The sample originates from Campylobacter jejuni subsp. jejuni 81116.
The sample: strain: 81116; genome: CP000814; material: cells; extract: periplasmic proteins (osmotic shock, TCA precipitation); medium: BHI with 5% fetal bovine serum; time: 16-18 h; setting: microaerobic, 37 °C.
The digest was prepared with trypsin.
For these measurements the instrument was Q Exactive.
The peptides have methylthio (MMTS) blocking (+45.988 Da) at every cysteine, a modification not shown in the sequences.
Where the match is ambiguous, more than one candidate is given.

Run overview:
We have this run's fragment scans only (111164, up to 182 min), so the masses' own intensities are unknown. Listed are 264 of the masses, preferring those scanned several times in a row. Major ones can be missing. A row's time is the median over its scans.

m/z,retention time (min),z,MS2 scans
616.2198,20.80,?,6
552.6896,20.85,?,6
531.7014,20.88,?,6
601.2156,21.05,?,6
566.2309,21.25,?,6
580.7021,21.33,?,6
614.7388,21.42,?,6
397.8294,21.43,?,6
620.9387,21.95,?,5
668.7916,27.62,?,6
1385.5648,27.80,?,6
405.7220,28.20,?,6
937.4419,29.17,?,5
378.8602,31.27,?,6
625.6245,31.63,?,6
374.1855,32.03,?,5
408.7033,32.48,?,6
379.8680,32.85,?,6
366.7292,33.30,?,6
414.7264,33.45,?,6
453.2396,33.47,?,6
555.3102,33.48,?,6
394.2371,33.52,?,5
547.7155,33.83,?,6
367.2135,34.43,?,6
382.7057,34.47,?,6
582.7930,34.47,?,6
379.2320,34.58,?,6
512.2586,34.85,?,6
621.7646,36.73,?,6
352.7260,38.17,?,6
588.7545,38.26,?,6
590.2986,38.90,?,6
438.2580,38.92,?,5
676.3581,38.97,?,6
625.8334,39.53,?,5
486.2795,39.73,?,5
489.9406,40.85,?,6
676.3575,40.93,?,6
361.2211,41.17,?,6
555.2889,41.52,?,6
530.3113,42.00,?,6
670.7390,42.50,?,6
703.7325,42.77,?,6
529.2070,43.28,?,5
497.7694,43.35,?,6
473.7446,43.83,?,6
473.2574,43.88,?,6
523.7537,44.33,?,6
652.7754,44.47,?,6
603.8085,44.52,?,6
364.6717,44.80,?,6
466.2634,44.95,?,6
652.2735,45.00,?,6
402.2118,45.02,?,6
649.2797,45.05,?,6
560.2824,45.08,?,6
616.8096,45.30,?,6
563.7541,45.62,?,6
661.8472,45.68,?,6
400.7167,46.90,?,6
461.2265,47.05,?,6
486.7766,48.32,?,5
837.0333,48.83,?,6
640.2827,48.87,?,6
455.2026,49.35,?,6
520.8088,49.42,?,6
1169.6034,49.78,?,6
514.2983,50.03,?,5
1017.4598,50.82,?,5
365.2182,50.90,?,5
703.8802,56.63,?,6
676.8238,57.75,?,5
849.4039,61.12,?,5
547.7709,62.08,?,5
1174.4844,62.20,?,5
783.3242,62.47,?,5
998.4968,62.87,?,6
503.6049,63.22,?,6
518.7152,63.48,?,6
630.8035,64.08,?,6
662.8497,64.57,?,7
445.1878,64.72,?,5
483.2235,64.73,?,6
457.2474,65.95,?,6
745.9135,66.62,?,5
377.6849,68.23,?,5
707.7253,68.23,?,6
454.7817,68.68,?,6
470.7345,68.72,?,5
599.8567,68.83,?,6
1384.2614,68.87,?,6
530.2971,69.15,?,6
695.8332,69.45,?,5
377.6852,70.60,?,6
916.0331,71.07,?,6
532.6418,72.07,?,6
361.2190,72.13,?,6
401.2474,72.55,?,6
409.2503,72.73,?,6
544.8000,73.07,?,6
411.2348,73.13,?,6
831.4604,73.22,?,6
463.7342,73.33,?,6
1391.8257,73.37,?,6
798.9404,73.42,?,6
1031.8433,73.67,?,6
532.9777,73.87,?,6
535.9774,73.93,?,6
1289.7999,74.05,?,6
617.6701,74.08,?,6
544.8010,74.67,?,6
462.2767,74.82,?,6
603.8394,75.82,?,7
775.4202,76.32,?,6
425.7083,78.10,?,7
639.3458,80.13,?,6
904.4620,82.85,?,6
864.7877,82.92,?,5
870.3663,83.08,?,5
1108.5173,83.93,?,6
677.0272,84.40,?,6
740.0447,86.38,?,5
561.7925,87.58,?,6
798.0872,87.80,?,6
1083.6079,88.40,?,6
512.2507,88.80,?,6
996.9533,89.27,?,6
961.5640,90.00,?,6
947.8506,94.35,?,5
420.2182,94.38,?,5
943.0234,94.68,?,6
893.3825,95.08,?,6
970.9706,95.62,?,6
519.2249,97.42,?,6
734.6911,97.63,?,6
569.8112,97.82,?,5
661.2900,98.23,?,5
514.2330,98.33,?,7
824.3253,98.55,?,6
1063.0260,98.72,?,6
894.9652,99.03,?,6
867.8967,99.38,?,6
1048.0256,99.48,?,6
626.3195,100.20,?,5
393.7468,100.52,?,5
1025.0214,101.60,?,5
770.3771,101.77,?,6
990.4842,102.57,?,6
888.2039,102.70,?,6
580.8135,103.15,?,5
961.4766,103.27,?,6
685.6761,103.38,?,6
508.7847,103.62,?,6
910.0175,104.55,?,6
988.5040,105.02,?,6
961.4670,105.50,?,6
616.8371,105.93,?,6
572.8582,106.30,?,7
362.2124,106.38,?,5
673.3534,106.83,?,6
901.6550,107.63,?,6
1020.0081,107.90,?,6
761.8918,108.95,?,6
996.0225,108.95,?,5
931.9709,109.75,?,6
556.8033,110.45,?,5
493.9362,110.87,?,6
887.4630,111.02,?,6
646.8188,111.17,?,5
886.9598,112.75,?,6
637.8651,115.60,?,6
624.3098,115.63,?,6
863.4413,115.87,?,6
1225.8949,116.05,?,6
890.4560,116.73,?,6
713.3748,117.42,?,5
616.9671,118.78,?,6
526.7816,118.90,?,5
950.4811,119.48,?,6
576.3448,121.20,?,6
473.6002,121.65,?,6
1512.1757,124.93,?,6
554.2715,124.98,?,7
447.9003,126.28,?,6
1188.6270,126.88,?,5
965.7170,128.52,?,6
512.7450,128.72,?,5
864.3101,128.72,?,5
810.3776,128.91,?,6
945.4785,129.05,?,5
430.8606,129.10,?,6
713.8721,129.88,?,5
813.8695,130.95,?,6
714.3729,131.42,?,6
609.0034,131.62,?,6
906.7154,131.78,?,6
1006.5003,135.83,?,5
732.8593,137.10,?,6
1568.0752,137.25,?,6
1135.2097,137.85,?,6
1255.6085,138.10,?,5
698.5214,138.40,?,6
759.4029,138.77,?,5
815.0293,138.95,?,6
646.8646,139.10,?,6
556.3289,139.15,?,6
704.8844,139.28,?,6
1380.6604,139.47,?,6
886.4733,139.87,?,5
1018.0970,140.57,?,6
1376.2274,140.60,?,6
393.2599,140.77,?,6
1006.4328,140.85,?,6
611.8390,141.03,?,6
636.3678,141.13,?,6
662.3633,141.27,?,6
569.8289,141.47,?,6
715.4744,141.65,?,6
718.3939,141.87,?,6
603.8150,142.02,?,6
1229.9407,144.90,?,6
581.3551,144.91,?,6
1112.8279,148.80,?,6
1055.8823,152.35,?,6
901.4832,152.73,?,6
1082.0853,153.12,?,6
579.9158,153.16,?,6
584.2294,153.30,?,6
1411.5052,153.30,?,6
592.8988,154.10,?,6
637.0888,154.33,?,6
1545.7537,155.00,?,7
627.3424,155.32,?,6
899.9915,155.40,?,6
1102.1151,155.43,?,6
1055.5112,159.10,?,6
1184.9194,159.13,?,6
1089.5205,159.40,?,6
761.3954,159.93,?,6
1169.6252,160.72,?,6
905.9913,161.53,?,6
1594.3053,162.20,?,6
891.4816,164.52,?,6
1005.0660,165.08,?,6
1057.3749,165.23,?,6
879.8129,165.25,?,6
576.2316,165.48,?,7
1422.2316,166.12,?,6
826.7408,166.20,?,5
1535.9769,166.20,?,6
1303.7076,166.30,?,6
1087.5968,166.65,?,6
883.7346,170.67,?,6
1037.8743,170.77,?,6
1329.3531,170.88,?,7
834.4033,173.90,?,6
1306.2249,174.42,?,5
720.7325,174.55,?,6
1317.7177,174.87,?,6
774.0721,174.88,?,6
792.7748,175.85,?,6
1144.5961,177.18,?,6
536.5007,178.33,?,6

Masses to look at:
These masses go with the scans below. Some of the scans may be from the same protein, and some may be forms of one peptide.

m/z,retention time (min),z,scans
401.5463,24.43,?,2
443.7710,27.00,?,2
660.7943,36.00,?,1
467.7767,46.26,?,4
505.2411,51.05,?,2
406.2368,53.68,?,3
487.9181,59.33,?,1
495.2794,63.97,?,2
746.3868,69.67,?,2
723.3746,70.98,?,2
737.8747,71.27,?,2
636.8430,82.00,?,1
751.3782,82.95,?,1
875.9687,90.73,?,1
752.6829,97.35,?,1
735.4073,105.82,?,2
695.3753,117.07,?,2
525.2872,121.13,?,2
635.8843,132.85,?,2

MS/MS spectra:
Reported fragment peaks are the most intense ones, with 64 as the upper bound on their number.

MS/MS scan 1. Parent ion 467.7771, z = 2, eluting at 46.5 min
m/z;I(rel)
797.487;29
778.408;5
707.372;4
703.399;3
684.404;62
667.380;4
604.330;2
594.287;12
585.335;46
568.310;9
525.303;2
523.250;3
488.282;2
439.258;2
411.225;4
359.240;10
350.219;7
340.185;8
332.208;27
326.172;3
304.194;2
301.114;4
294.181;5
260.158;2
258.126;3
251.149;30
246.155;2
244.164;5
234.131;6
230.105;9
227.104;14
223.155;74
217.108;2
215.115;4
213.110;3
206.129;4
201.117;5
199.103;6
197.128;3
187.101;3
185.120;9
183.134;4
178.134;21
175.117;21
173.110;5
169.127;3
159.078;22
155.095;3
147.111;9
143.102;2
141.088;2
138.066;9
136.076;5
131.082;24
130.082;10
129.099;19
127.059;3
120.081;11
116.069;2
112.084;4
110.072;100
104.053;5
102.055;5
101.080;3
Annotation: E immonium = 102.055, H immonium = 110.072, y1 = 175.117, int. VP = 197.128, a2 = 223.155, int. PE = 227.104, y2 = 246.155, b2 = 251.149, int. VPE = 326.172, b3-18 = 332.208, int. PEL = 340.185, b3 = 350.219, y3 = 359.240, int. PELA = 411.225, int. IVPE = 439.258, y4 = 488.282, y5-17 = 568.310, y5 = 585.335, y6-17 = 667.380, y6 = 684.404, y7 = 797.487
Possible peptides: {"HIVPELAR": "very strong"}
Protein: Putative methyltransferase (Q6EF67)

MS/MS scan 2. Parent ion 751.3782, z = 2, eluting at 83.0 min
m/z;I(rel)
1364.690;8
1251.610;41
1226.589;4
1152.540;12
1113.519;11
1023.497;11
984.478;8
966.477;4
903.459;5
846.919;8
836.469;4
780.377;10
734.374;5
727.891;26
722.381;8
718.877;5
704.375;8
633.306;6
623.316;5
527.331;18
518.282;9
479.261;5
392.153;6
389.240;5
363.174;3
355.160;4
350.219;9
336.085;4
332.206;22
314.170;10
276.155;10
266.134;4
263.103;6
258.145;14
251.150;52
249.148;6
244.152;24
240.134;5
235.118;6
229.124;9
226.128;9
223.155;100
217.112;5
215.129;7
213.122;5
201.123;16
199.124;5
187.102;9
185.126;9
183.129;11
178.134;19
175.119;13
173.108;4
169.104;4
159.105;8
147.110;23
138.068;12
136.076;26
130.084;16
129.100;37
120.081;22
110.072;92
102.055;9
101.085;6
Annotation: E immonium = 102.055, H immonium = 110.072, F immonium = 120.081, a2 = 223.155, b2 = 251.150, y2-18 = 258.145, int. FD = 263.103, y2 = 276.155, b3-18 = 332.206, b3 = 350.219, y3 = 389.240, b4 = 479.261, y4 = 518.282, b6 = 623.316, y5 = 633.306, b7-18 = 704.375, b7 = 722.381, y6 = 780.377, y8 = 966.477, b9 = 984.478, y9 = 1023.497, b10 = 1113.519, y10 = 1152.540, y11 = 1251.610, y12 = 1364.690
Possible peptides: {"HIVEGSVFDEIEK": "very strong"}
Protein: Putative methyltransferase (Q6EF67)

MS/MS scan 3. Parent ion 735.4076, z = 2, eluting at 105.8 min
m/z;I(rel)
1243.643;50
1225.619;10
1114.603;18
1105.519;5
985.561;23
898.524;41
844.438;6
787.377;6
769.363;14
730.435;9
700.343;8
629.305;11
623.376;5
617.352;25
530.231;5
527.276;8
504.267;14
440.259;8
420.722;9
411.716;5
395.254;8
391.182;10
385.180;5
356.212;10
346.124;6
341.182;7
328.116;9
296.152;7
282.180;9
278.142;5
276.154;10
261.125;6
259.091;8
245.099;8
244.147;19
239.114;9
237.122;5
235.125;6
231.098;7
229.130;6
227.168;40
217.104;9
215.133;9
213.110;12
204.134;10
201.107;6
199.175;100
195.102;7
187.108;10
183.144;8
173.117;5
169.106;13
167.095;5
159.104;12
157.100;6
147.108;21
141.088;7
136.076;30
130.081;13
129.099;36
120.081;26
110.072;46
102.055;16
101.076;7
Annotation: E immonium = 102.055, y2 = 276.154, int. PAI = 282.180, int. EES-18 = 328.116, int. EES = 346.124, y3 = 391.182, y4 = 504.267, y5 = 617.352, int. PAILLD = 623.376, y6 = 730.435, y8 = 898.524, y9 = 985.561, y10 = 1114.603, y11-18 = 1225.619, y11 = 1243.643
Possible peptides: {"LIEESPAILLDEK": "very strong"}
Protein: Biotin carboxylase (FMG44_03655, A0A5Y1P668)

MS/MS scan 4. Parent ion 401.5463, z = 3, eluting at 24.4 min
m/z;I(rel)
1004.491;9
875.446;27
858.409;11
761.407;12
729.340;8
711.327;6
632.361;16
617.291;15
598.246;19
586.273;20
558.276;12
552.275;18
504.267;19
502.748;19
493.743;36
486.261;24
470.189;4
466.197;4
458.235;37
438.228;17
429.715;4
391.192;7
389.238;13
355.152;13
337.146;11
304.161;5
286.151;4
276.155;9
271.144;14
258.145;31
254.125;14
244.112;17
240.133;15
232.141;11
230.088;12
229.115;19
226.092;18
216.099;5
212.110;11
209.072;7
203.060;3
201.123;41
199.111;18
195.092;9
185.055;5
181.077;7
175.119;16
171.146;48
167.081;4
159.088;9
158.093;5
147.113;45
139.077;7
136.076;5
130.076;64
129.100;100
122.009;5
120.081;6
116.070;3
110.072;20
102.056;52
Annotation: E immonium = 102.056, y1 = 147.113, a2 = 171.146, y2-18 = 258.145, y2 = 276.155, y3 = 389.238, y7-17(2+) = 429.715, y7(2+) = 438.228, y4-18 = 486.261, y8-18(2+) = 493.743, y8(2+) = 502.748, y4 = 504.267, y9(2+) = 552.275, y5 = 632.361, y6 = 761.407, y7-17 = 858.409, y7 = 875.446, y8 = 1004.491
Possible peptides: {"VVENEKDLEK": "very strong"}
Protein: Biotin carboxylase (FMG44_03655, A0A5Y1P668)

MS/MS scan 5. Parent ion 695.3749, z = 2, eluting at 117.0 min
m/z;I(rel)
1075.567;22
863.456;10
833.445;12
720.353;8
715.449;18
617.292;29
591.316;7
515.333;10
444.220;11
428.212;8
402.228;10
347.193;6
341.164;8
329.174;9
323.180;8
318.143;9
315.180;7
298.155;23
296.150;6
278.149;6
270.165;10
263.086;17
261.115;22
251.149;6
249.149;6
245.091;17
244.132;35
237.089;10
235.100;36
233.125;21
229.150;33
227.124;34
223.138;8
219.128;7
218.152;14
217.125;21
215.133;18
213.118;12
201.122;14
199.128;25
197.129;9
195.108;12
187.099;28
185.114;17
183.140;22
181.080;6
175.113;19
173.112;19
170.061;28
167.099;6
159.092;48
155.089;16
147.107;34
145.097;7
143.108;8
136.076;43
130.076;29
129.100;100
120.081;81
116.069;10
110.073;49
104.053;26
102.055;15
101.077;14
Annotation: E immonium = 102.055, M immonium = 104.053, W immonium = 159.092, y2-17 = 201.122, y2 = 218.152, b2-17 = 298.155, b2 = 315.180, y3 = 347.193, b3 = 444.220, y5 = 591.316, y6 = 720.353, y7 = 833.445, y9 = 1075.567
Possible peptides: {"WKEILEMIEAK": "very strong"}
Protein: Putative methyltransferase (Q6EF67)

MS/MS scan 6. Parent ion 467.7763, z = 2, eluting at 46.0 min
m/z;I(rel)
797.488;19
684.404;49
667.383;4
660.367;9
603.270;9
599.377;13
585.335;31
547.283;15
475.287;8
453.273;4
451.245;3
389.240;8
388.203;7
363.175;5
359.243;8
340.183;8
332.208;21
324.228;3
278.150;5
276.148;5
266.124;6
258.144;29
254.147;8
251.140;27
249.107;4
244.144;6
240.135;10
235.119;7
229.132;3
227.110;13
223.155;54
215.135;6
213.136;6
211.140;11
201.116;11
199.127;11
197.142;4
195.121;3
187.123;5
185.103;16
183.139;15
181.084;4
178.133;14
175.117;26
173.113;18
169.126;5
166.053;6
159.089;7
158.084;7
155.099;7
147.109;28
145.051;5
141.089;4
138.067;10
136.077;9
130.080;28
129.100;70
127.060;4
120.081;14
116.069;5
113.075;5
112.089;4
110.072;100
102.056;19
Same precursor as scan 1 and at about the same time. Shared peaks include scan 1's y1, y3, y5, y6 and y7.
Annotation: E immonium = 102.056, H immonium = 110.072, y1 = 175.117, b4-18(2+) = 215.135, a2 = 223.155, y2-17 = 229.132, b3-18 = 332.208, y3 = 359.243, y5 = 585.335, y6-17 = 667.383, y6 = 684.404, y7 = 797.488
Possible peptides: {"HIVPELAR": "very strong"}
Protein: Putative methyltransferase (Q6EF67)

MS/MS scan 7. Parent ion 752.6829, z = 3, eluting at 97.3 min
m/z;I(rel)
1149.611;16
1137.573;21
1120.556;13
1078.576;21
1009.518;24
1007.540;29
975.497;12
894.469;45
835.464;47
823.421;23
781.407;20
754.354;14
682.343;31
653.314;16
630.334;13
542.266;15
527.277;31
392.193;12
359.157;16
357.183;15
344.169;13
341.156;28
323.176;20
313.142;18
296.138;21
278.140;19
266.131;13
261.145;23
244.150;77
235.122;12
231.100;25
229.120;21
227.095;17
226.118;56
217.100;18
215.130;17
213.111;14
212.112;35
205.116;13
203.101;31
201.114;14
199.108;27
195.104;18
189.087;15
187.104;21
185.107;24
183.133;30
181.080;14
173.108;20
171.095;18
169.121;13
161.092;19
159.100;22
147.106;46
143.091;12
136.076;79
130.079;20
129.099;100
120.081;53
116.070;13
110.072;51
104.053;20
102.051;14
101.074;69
Annotation: M immonium = 104.053, Y immonium = 136.076, a2 = 161.092, b2 = 189.087, y5 = 682.343, y6 = 781.407, y8 = 1009.518, y9-17 = 1120.556, y9 = 1137.573
Possible peptides: {"TSQNSELNNMQDLVEDYKK": "moderate"}
Protein: Keratin, type II cytoskeletal 2 epidermal (KRT2, P35908, Homo sapiens) (or a close relative), a common contaminant, if the peptide is right

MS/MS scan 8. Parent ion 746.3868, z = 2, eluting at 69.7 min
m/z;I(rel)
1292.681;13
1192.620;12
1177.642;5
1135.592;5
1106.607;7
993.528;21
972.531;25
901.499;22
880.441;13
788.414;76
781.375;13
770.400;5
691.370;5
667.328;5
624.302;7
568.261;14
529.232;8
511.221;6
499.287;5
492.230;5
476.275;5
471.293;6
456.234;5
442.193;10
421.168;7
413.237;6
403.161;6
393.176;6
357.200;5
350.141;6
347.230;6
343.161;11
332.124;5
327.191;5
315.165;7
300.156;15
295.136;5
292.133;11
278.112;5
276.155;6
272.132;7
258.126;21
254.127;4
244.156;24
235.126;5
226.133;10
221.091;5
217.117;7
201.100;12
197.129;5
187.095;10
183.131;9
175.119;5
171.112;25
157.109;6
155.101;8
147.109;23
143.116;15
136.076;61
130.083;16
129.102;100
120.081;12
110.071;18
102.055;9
Annotation: E immonium = 102.055, y1-18 = 129.102, Y immonium = 136.076, a2 = 143.116, b2 = 171.112, b3 = 300.156, y3 = 347.230, int. PSQE = 442.193, y4 = 476.275, y6 = 691.370, y7-18 = 770.400, y7 = 788.414, y8 = 901.499, y9 = 972.531, y10 = 1135.592, y11 = 1192.620
Possible peptides: {"VAEGYALPSQESIK": "very strong"}
Protein: Biotin carboxylase (FMG44_03655, A0A5Y1P668)

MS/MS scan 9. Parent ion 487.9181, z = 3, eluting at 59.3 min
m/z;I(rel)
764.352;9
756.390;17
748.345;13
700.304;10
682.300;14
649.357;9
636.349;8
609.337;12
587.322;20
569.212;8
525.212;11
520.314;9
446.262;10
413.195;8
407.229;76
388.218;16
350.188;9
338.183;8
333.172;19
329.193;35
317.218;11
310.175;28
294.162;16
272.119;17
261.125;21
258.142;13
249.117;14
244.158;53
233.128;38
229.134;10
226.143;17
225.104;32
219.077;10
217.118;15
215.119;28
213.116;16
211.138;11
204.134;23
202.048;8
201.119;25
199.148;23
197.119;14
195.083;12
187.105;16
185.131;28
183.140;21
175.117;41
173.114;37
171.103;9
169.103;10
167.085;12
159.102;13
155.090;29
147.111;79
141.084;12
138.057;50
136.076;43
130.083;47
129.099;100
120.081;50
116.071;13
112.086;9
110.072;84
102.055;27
Annotation: E immonium = 102.055, H immonium = 110.072, Y immonium = 136.076, y1 = 147.111, y2 = 310.175, b3 = 338.183, y3 = 407.229, y4 = 520.314, y5 = 649.357, b6-18 = 682.300, b6 = 700.304
Possible peptides: {"ISHM[+15.9949]QSIEIPYK": "very strong"}
Protein: Putative methyltransferase (Q6EF67)

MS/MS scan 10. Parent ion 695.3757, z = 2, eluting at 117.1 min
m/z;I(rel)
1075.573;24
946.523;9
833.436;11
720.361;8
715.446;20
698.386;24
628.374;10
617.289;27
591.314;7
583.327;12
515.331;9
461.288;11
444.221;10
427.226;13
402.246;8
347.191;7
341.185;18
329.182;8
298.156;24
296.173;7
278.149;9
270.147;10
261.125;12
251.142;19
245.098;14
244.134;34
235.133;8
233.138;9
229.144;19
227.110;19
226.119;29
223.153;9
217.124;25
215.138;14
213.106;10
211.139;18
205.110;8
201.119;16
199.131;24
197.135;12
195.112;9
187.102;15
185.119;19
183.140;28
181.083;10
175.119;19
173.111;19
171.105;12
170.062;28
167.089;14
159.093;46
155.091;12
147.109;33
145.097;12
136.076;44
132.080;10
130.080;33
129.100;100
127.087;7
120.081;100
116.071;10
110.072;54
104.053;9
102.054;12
Same precursor as scan 5 and at about the same time. The peaks in common include that scan's b3, y3, y5, y6, y7 and y9.
Annotation: E immonium = 102.054, M immonium = 104.053, y1-18 = 129.100, W immonium = 159.093, b2-17 = 298.156, y3-18 = 329.182, y3 = 347.191, b3 = 444.221, y5 = 591.314, y6 = 720.361, y7 = 833.436, y8 = 946.523, y9 = 1075.573
Possible peptides: {"WKEILEMIEAK": "strong"}
Protein: Putative methyltransferase (Q6EF67)

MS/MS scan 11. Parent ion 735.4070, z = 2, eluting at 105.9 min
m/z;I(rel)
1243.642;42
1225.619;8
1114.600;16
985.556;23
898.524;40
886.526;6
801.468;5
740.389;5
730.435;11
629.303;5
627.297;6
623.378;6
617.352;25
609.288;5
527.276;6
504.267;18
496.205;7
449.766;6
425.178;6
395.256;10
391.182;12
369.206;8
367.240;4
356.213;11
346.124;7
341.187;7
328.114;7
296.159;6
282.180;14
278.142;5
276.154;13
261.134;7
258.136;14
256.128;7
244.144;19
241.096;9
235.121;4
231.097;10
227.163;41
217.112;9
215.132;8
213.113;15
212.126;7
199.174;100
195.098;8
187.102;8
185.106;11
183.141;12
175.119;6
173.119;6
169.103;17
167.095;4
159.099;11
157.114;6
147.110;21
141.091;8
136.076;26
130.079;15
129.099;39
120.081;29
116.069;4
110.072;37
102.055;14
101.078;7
Same precursor as scan 3 and at about the same time. Shared peaks include that scan's y3, y4, y5, y6, y8, y9, y10 and y11.
Annotation: E immonium = 102.055, y1 = 147.110, int. SPA = 256.128, y2 = 276.154, int. PAI = 282.180, int. EES-18 = 328.114, int. EES = 346.124, y3 = 391.182, y8(2+) = 449.766, y4 = 504.267, y5 = 617.352, int. PAILLD = 623.378, y6 = 730.435, b7 = 740.389, y7 = 801.468, y8 = 898.524, y9 = 985.556, y10 = 1114.600, y11 = 1243.642
Possible peptides: {"LIEESPAILLDEK": "very strong"}
Protein: Biotin carboxylase (FMG44_03655, A0A5Y1P668)

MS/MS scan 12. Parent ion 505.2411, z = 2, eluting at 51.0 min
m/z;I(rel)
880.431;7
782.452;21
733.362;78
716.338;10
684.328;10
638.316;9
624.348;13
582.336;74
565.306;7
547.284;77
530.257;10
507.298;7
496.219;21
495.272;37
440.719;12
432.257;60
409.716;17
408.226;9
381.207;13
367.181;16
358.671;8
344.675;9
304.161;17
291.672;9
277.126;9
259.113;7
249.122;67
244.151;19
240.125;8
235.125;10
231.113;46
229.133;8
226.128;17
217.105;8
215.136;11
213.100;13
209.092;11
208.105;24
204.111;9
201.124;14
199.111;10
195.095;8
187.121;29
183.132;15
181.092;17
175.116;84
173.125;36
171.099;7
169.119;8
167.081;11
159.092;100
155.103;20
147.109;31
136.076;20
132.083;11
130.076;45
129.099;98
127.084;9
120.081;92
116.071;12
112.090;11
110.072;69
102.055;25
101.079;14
Annotation: a1 = 102.055, F immonium = 120.081, W immonium = 159.092, a2 = 249.122, y2 = 304.161, y5-17(2+) = 358.671, y5(2+) = 367.181, y3 = 432.257, y6(2+) = 440.719, y4-17 = 530.257, y4 = 547.284, y5-17 = 716.338, y5 = 733.362, y6 = 880.431
Possible peptides: {"EFWDKER": "very strong"}
Protein: Putative methyltransferase (Q6EF67)

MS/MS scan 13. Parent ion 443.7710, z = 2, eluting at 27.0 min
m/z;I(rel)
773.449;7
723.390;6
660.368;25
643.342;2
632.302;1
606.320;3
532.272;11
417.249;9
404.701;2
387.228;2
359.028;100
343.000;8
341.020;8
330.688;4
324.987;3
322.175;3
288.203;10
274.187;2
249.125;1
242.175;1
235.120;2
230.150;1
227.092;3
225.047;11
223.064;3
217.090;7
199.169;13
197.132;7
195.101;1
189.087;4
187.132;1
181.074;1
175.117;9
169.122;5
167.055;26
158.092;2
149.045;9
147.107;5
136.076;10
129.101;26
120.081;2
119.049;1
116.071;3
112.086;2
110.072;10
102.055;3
Annotation: E immonium = 102.055, R-17 immonium = 112.086, y1-17 = 158.092, y1 = 175.117, y2 = 288.203, y5-17(2+) = 322.175, y5(2+) = 330.688, y6(2+) = 387.228, y3 = 417.249, y4 = 532.272, y5-17 = 643.342, y5 = 660.368, y6 = 773.449
Possible peptides: {"IIKDEIR": "strong"}
Protein: Dihydroxy-acid dehydratase (ilvD, A8FJH6)

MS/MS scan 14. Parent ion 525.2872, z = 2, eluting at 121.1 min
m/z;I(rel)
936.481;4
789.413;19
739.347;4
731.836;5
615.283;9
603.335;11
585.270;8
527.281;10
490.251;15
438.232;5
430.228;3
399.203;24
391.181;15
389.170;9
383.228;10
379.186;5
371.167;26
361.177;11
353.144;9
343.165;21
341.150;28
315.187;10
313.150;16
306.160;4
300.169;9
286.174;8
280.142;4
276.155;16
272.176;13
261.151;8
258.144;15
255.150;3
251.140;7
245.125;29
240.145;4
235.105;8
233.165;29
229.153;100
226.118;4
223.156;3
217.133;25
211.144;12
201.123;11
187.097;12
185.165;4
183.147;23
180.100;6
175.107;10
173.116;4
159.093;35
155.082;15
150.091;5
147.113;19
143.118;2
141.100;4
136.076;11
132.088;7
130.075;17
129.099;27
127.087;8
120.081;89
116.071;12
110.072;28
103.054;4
Annotation: F immonium = 120.081, y1 = 147.113, W immonium = 159.093, a2 = 233.165, y2-18 = 258.144, y2 = 276.155, y3 = 391.181, y4 = 490.251, y5 = 603.335, y6 = 789.413, y7 = 936.481
Possible peptides: {"LFWLVDEK": "very strong"}
Protein: Nitrogen fixation protein NifU (E7M96_07725, A0A5T1DYJ2)

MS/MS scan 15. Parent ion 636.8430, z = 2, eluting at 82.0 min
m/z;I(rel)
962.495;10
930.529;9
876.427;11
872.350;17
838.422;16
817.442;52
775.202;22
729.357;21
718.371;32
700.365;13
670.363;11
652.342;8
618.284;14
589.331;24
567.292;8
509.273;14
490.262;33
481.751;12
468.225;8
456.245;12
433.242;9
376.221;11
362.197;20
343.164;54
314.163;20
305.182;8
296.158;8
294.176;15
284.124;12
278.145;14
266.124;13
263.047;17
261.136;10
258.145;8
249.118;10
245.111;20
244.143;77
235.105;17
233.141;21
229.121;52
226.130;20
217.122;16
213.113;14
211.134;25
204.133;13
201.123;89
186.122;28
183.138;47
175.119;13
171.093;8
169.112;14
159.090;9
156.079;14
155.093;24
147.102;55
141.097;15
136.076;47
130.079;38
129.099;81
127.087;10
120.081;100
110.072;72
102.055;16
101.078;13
Annotation: E immonium = 102.055, y2-18 = 186.122, a2 = 201.123, y2 = 204.133, b2 = 229.121, y3 = 305.182, b3 = 343.164, y4 = 362.197, y5 = 433.242, b4 = 456.245, y6 = 490.262, y7 = 589.331, y8-18 = 700.365, y8 = 718.371, y9 = 817.442, y10 = 930.529
Possible peptides: {"DLNIVEVGAGTGK": "very strong"}
Protein: Putative methyltransferase (Q6EF67)

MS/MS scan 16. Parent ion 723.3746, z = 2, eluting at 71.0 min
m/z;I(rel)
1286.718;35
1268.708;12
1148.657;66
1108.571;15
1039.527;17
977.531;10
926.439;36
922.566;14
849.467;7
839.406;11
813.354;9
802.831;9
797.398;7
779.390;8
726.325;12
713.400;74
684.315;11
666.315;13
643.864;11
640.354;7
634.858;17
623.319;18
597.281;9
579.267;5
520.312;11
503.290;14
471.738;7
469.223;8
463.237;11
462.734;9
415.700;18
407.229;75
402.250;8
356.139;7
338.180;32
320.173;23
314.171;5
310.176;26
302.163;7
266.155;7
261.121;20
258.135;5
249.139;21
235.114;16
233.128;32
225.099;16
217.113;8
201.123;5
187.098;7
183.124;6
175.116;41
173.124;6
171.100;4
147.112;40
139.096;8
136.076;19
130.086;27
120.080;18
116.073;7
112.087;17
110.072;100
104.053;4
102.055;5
Compared with scan 9, the neutral mass is about 16.00 Da lighter. Recurring here: scan 9's b3, y1, y2, y3 and y4. Moved by the same mass: that scan's b6 to 684.315.
Annotation: E immonium = 102.055, M immonium = 104.053, H immonium = 110.072, y1-17 = 130.086, Y immonium = 136.076, y1 = 147.112, b2 = 201.123, int. SH = 225.099, int. PY-28 = 233.128, int. PY = 261.121, y2 = 310.176, b3-18 = 320.173, b3 = 338.180, int. SHM = 356.139, y3 = 407.229, b4 = 469.223, y4-17 = 503.290, y4 = 520.312, b5-18 = 579.267, b5 = 597.281, y10(2+) = 623.319, b6 = 684.315, b7-18 = 779.390, b7 = 797.398, y7 = 849.467, b8 = 926.439, y8 = 977.531, b9 = 1039.527, y9 = 1108.571
Possible peptides: {"ISHMQSIEIPYK": "very strong"}
Protein: Putative methyltransferase (Q6EF67)

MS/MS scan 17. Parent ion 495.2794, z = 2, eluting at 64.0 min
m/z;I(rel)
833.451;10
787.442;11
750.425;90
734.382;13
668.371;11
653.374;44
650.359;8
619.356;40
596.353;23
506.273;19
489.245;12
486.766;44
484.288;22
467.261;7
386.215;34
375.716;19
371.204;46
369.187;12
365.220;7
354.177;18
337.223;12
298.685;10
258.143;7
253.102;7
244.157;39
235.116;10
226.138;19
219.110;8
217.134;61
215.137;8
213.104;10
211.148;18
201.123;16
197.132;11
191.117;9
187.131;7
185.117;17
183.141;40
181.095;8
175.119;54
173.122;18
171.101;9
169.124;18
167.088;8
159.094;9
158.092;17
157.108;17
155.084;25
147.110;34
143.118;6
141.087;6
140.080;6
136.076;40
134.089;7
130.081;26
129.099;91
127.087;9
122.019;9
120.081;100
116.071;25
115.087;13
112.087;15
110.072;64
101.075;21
Annotation: R-17 immonium = 112.087, F immonium = 120.081, y1-18 = 157.108, y1-17 = 158.092, y1 = 175.119, b3-17 = 354.177, b3 = 371.204, b4-17 = 467.261, b4 = 484.288, precursor-17(2+) = 486.766, y4-17 = 489.245, y4 = 506.273, y5 = 619.356, b6-18 = 650.359, b6 = 668.371, y6 = 734.382, y7 = 833.451
Possible peptides: {"RVDIPSFR": "very strong"}
Protein: Small ribosomal subunit protein uS4 (rpsD, A8FNQ6)

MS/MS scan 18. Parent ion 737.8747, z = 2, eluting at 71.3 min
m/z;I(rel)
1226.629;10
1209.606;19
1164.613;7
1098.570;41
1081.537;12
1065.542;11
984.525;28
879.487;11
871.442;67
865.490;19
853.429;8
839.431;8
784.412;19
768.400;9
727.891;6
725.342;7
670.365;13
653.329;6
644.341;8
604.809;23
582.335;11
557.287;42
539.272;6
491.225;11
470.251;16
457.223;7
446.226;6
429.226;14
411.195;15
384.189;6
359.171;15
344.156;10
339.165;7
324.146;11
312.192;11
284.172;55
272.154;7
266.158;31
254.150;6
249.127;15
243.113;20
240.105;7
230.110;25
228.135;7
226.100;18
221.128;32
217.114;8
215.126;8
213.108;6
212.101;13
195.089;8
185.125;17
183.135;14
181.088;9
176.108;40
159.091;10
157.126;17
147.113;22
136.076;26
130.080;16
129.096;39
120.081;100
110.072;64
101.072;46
Annotation: Q immonium = 101.072, H immonium = 110.072, F immonium = 120.081, y1 = 147.113, W immonium = 159.091, a2 = 221.128, int. NL = 228.135, y2 = 284.172, int. WH = 324.146, int. TQN = 344.156, b3-18 = 359.171, y3 = 470.251, b4 = 491.225, y4-18 = 539.272, y4 = 557.287, y10-18(2+) = 604.809, y5 = 670.365, y6 = 784.412, y7-18 = 853.429, y7 = 871.442, y8 = 984.525, y9-17 = 1081.537, y9 = 1098.570, y10-17 = 1209.606, y10 = 1226.629
Possible peptides: {"FTQNLSNISWHK": "very strong"}
Protein: Putative methyltransferase (Q6EF67)

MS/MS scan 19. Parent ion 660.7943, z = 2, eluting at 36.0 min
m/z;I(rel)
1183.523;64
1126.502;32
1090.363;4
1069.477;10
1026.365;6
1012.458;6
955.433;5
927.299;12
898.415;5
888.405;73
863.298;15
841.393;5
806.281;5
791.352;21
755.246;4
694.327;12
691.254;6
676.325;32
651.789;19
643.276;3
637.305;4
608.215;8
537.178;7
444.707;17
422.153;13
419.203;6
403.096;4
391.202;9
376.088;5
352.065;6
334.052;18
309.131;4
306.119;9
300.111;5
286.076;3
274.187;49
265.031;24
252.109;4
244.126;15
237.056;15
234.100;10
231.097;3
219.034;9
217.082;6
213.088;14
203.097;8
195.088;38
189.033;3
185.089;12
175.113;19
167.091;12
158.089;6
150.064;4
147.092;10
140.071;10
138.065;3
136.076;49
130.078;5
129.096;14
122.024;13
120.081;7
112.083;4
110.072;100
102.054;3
Annotation: H immonium = 110.072, F immonium = 120.081, a2 = 167.091, b2 = 195.088, b3-18 = 234.100, b3 = 252.109, b4 = 309.131, y7 = 637.305, precursor-18(2+) = 651.789, y8 = 694.327, y9 = 841.393, y10 = 898.415, y11 = 955.433, y12 = 1012.458, y13 = 1069.477, y14 = 1126.502, y15 = 1183.523
Possible peptides: {"HGGGGGGFGGGGFGSR": "very strong"}
Protein: Keratin, type II cytoskeletal 2 epidermal (KRT2, P35908, Homo sapiens) (or a close relative), a common contaminant

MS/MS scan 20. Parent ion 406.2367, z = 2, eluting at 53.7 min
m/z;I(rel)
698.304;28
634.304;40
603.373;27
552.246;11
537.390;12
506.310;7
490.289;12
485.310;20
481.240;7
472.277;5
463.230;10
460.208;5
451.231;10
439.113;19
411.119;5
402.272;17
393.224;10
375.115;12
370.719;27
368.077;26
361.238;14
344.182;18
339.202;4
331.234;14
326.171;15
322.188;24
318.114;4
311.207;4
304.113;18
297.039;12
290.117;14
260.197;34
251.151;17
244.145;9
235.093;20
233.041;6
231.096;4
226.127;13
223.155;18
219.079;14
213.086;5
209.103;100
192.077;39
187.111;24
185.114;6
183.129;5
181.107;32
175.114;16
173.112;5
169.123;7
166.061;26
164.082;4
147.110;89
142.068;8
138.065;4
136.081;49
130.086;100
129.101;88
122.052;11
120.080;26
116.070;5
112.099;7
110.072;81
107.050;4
Annotation: H immonium = 110.072, y1-18 = 129.101, y1-17 = 130.086, y1 = 147.110, a2 = 223.155, b2 = 251.151, y2 = 260.197, y3 = 331.234, b4-18 = 463.230, b4 = 481.240
Possible peptides: {"LHETAIK": "strong"}
Protein: Biotin carboxylase (FMG44_03655, A0A5Y1P668)

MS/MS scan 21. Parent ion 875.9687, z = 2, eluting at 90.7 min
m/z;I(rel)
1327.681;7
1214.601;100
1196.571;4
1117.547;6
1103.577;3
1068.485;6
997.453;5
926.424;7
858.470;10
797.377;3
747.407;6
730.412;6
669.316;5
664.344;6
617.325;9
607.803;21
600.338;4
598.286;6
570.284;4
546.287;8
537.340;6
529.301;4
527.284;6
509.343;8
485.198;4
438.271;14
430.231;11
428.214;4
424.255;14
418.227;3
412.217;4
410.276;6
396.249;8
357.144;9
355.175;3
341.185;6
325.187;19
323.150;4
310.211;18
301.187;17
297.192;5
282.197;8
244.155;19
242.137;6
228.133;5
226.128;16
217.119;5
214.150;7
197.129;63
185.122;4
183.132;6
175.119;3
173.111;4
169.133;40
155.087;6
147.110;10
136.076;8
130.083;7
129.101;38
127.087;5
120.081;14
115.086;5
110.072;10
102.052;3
Annotation: y1-18 = 129.101, b3 = 228.133, a4 = 297.192, int. PVI = 310.211, b4 = 325.187, y4 = 418.227, b5 = 424.255, int. PGSDGA = 485.198, a6 = 509.343, b6 = 537.340, y6 = 546.287, y14(2+) = 607.803, y7 = 617.325, y15(2+) = 664.344, y8 = 730.412, y10 = 858.470, y13 = 1117.547, y14 = 1214.601, y15 = 1327.681
Possible peptides: {"AGVPVIPGSDGALAGAEAAK": "very strong"}
Protein: Biotin carboxylase (FMG44_03655, A0A5Y1P668)

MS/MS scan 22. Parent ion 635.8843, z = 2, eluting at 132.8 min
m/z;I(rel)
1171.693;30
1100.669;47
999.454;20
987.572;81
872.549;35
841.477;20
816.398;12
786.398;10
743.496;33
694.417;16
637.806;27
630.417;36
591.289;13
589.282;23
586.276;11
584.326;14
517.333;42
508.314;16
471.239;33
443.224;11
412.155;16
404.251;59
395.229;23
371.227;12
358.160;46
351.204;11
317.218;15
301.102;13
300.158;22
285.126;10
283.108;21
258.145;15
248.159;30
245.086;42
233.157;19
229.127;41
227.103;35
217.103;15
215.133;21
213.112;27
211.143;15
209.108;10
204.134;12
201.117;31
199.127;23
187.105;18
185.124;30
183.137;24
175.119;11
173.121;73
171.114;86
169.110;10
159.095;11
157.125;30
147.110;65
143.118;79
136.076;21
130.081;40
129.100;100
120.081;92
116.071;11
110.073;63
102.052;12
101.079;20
Annotation: a2 = 143.118, b2 = 171.114, int. ISG = 258.145, y3 = 317.218, int. LDE = 358.160, int. LISG = 371.227, y4 = 404.251, y5 = 517.333, y6 = 630.417, y7 = 743.496, y8 = 872.549, y9 = 987.572, y10 = 1100.669, y11 = 1171.693
Possible peptides: {"VALDELLISGIK": "very strong"}
Protein: Biotin carboxylase (FMG44_03655, A0A5Y1P668)

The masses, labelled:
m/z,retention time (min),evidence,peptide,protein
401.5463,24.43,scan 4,VVENEKDLEK,Biotin carboxylase (A0A5Y1P668)
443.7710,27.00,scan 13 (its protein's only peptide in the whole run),IIKDEIR,ilvD (rests on one peptide)
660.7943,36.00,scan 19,HGGGGGGFGGGGFGSR,"KRT2 of Homo sapiens (or a close relative), a contaminant"
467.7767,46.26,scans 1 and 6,HIVPELAR,Putative methyltransferase (Q6EF67)
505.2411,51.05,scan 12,EFWDKER,Putative methyltransferase (Q6EF67)
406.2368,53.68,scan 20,LHETAIK,Biotin carboxylase (A0A5Y1P668)
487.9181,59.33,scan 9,ISHM[+15.9949]QSIEIPYK,Putative methyltransferase (Q6EF67)
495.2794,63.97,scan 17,RVDIPSFR,rpsD
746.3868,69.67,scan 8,VAEGYALPSQESIK,Biotin carboxylase (A0A5Y1P668)
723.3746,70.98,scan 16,ISHMQSIEIPYK,Putative methyltransferase (Q6EF67)
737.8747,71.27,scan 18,FTQNLSNISWHK,Putative methyltransferase (Q6EF67)
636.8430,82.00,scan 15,DLNIVEVGAGTGK,Putative methyltransferase (Q6EF67)
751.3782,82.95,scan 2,HIVEGSVFDEIEK,Putative methyltransferase (Q6EF67)
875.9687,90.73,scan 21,AGVPVIPGSDGALAGAEAAK,Biotin carboxylase (A0A5Y1P668)
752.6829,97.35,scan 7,TSQNSELNNMQDLVEDYKK (uncertain),"KRT2 of Homo sapiens (or a close relative), a contaminant, if the peptide is right"
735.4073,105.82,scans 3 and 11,LIEESPAILLDEK,Biotin carboxylase (A0A5Y1P668)
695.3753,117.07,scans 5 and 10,WKEILEMIEAK,Putative methyltransferase (Q6EF67)
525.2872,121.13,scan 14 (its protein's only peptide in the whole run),LFWLVDEK,Nitrogen fixation protein NifU (A0A5T1DYJ2) (rests on one peptide)
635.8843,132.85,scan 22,VALDELLISGIK,Biotin carboxylase (A0A5Y1P668)

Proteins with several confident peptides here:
- Scans 1, 2, 5, 6, 9, 10, 12, 15, 16 and 18: 7 peptides of Putative methyltransferase (Q6EF67). These scans cover residues 40-52, 81-92, 144-156, 160-167, 200-206 and 226-248 of its 257 residues.
- Scans 3, 4, 8, 11, 20, 21 and 22: 6 peptides of Biotin carboxylase (FMG44_03655, A0A5Y1P668). These scans cover residues 127-146, 171-180, 239-251, 256-262, 316-329 and 404-415 of its 443 residues.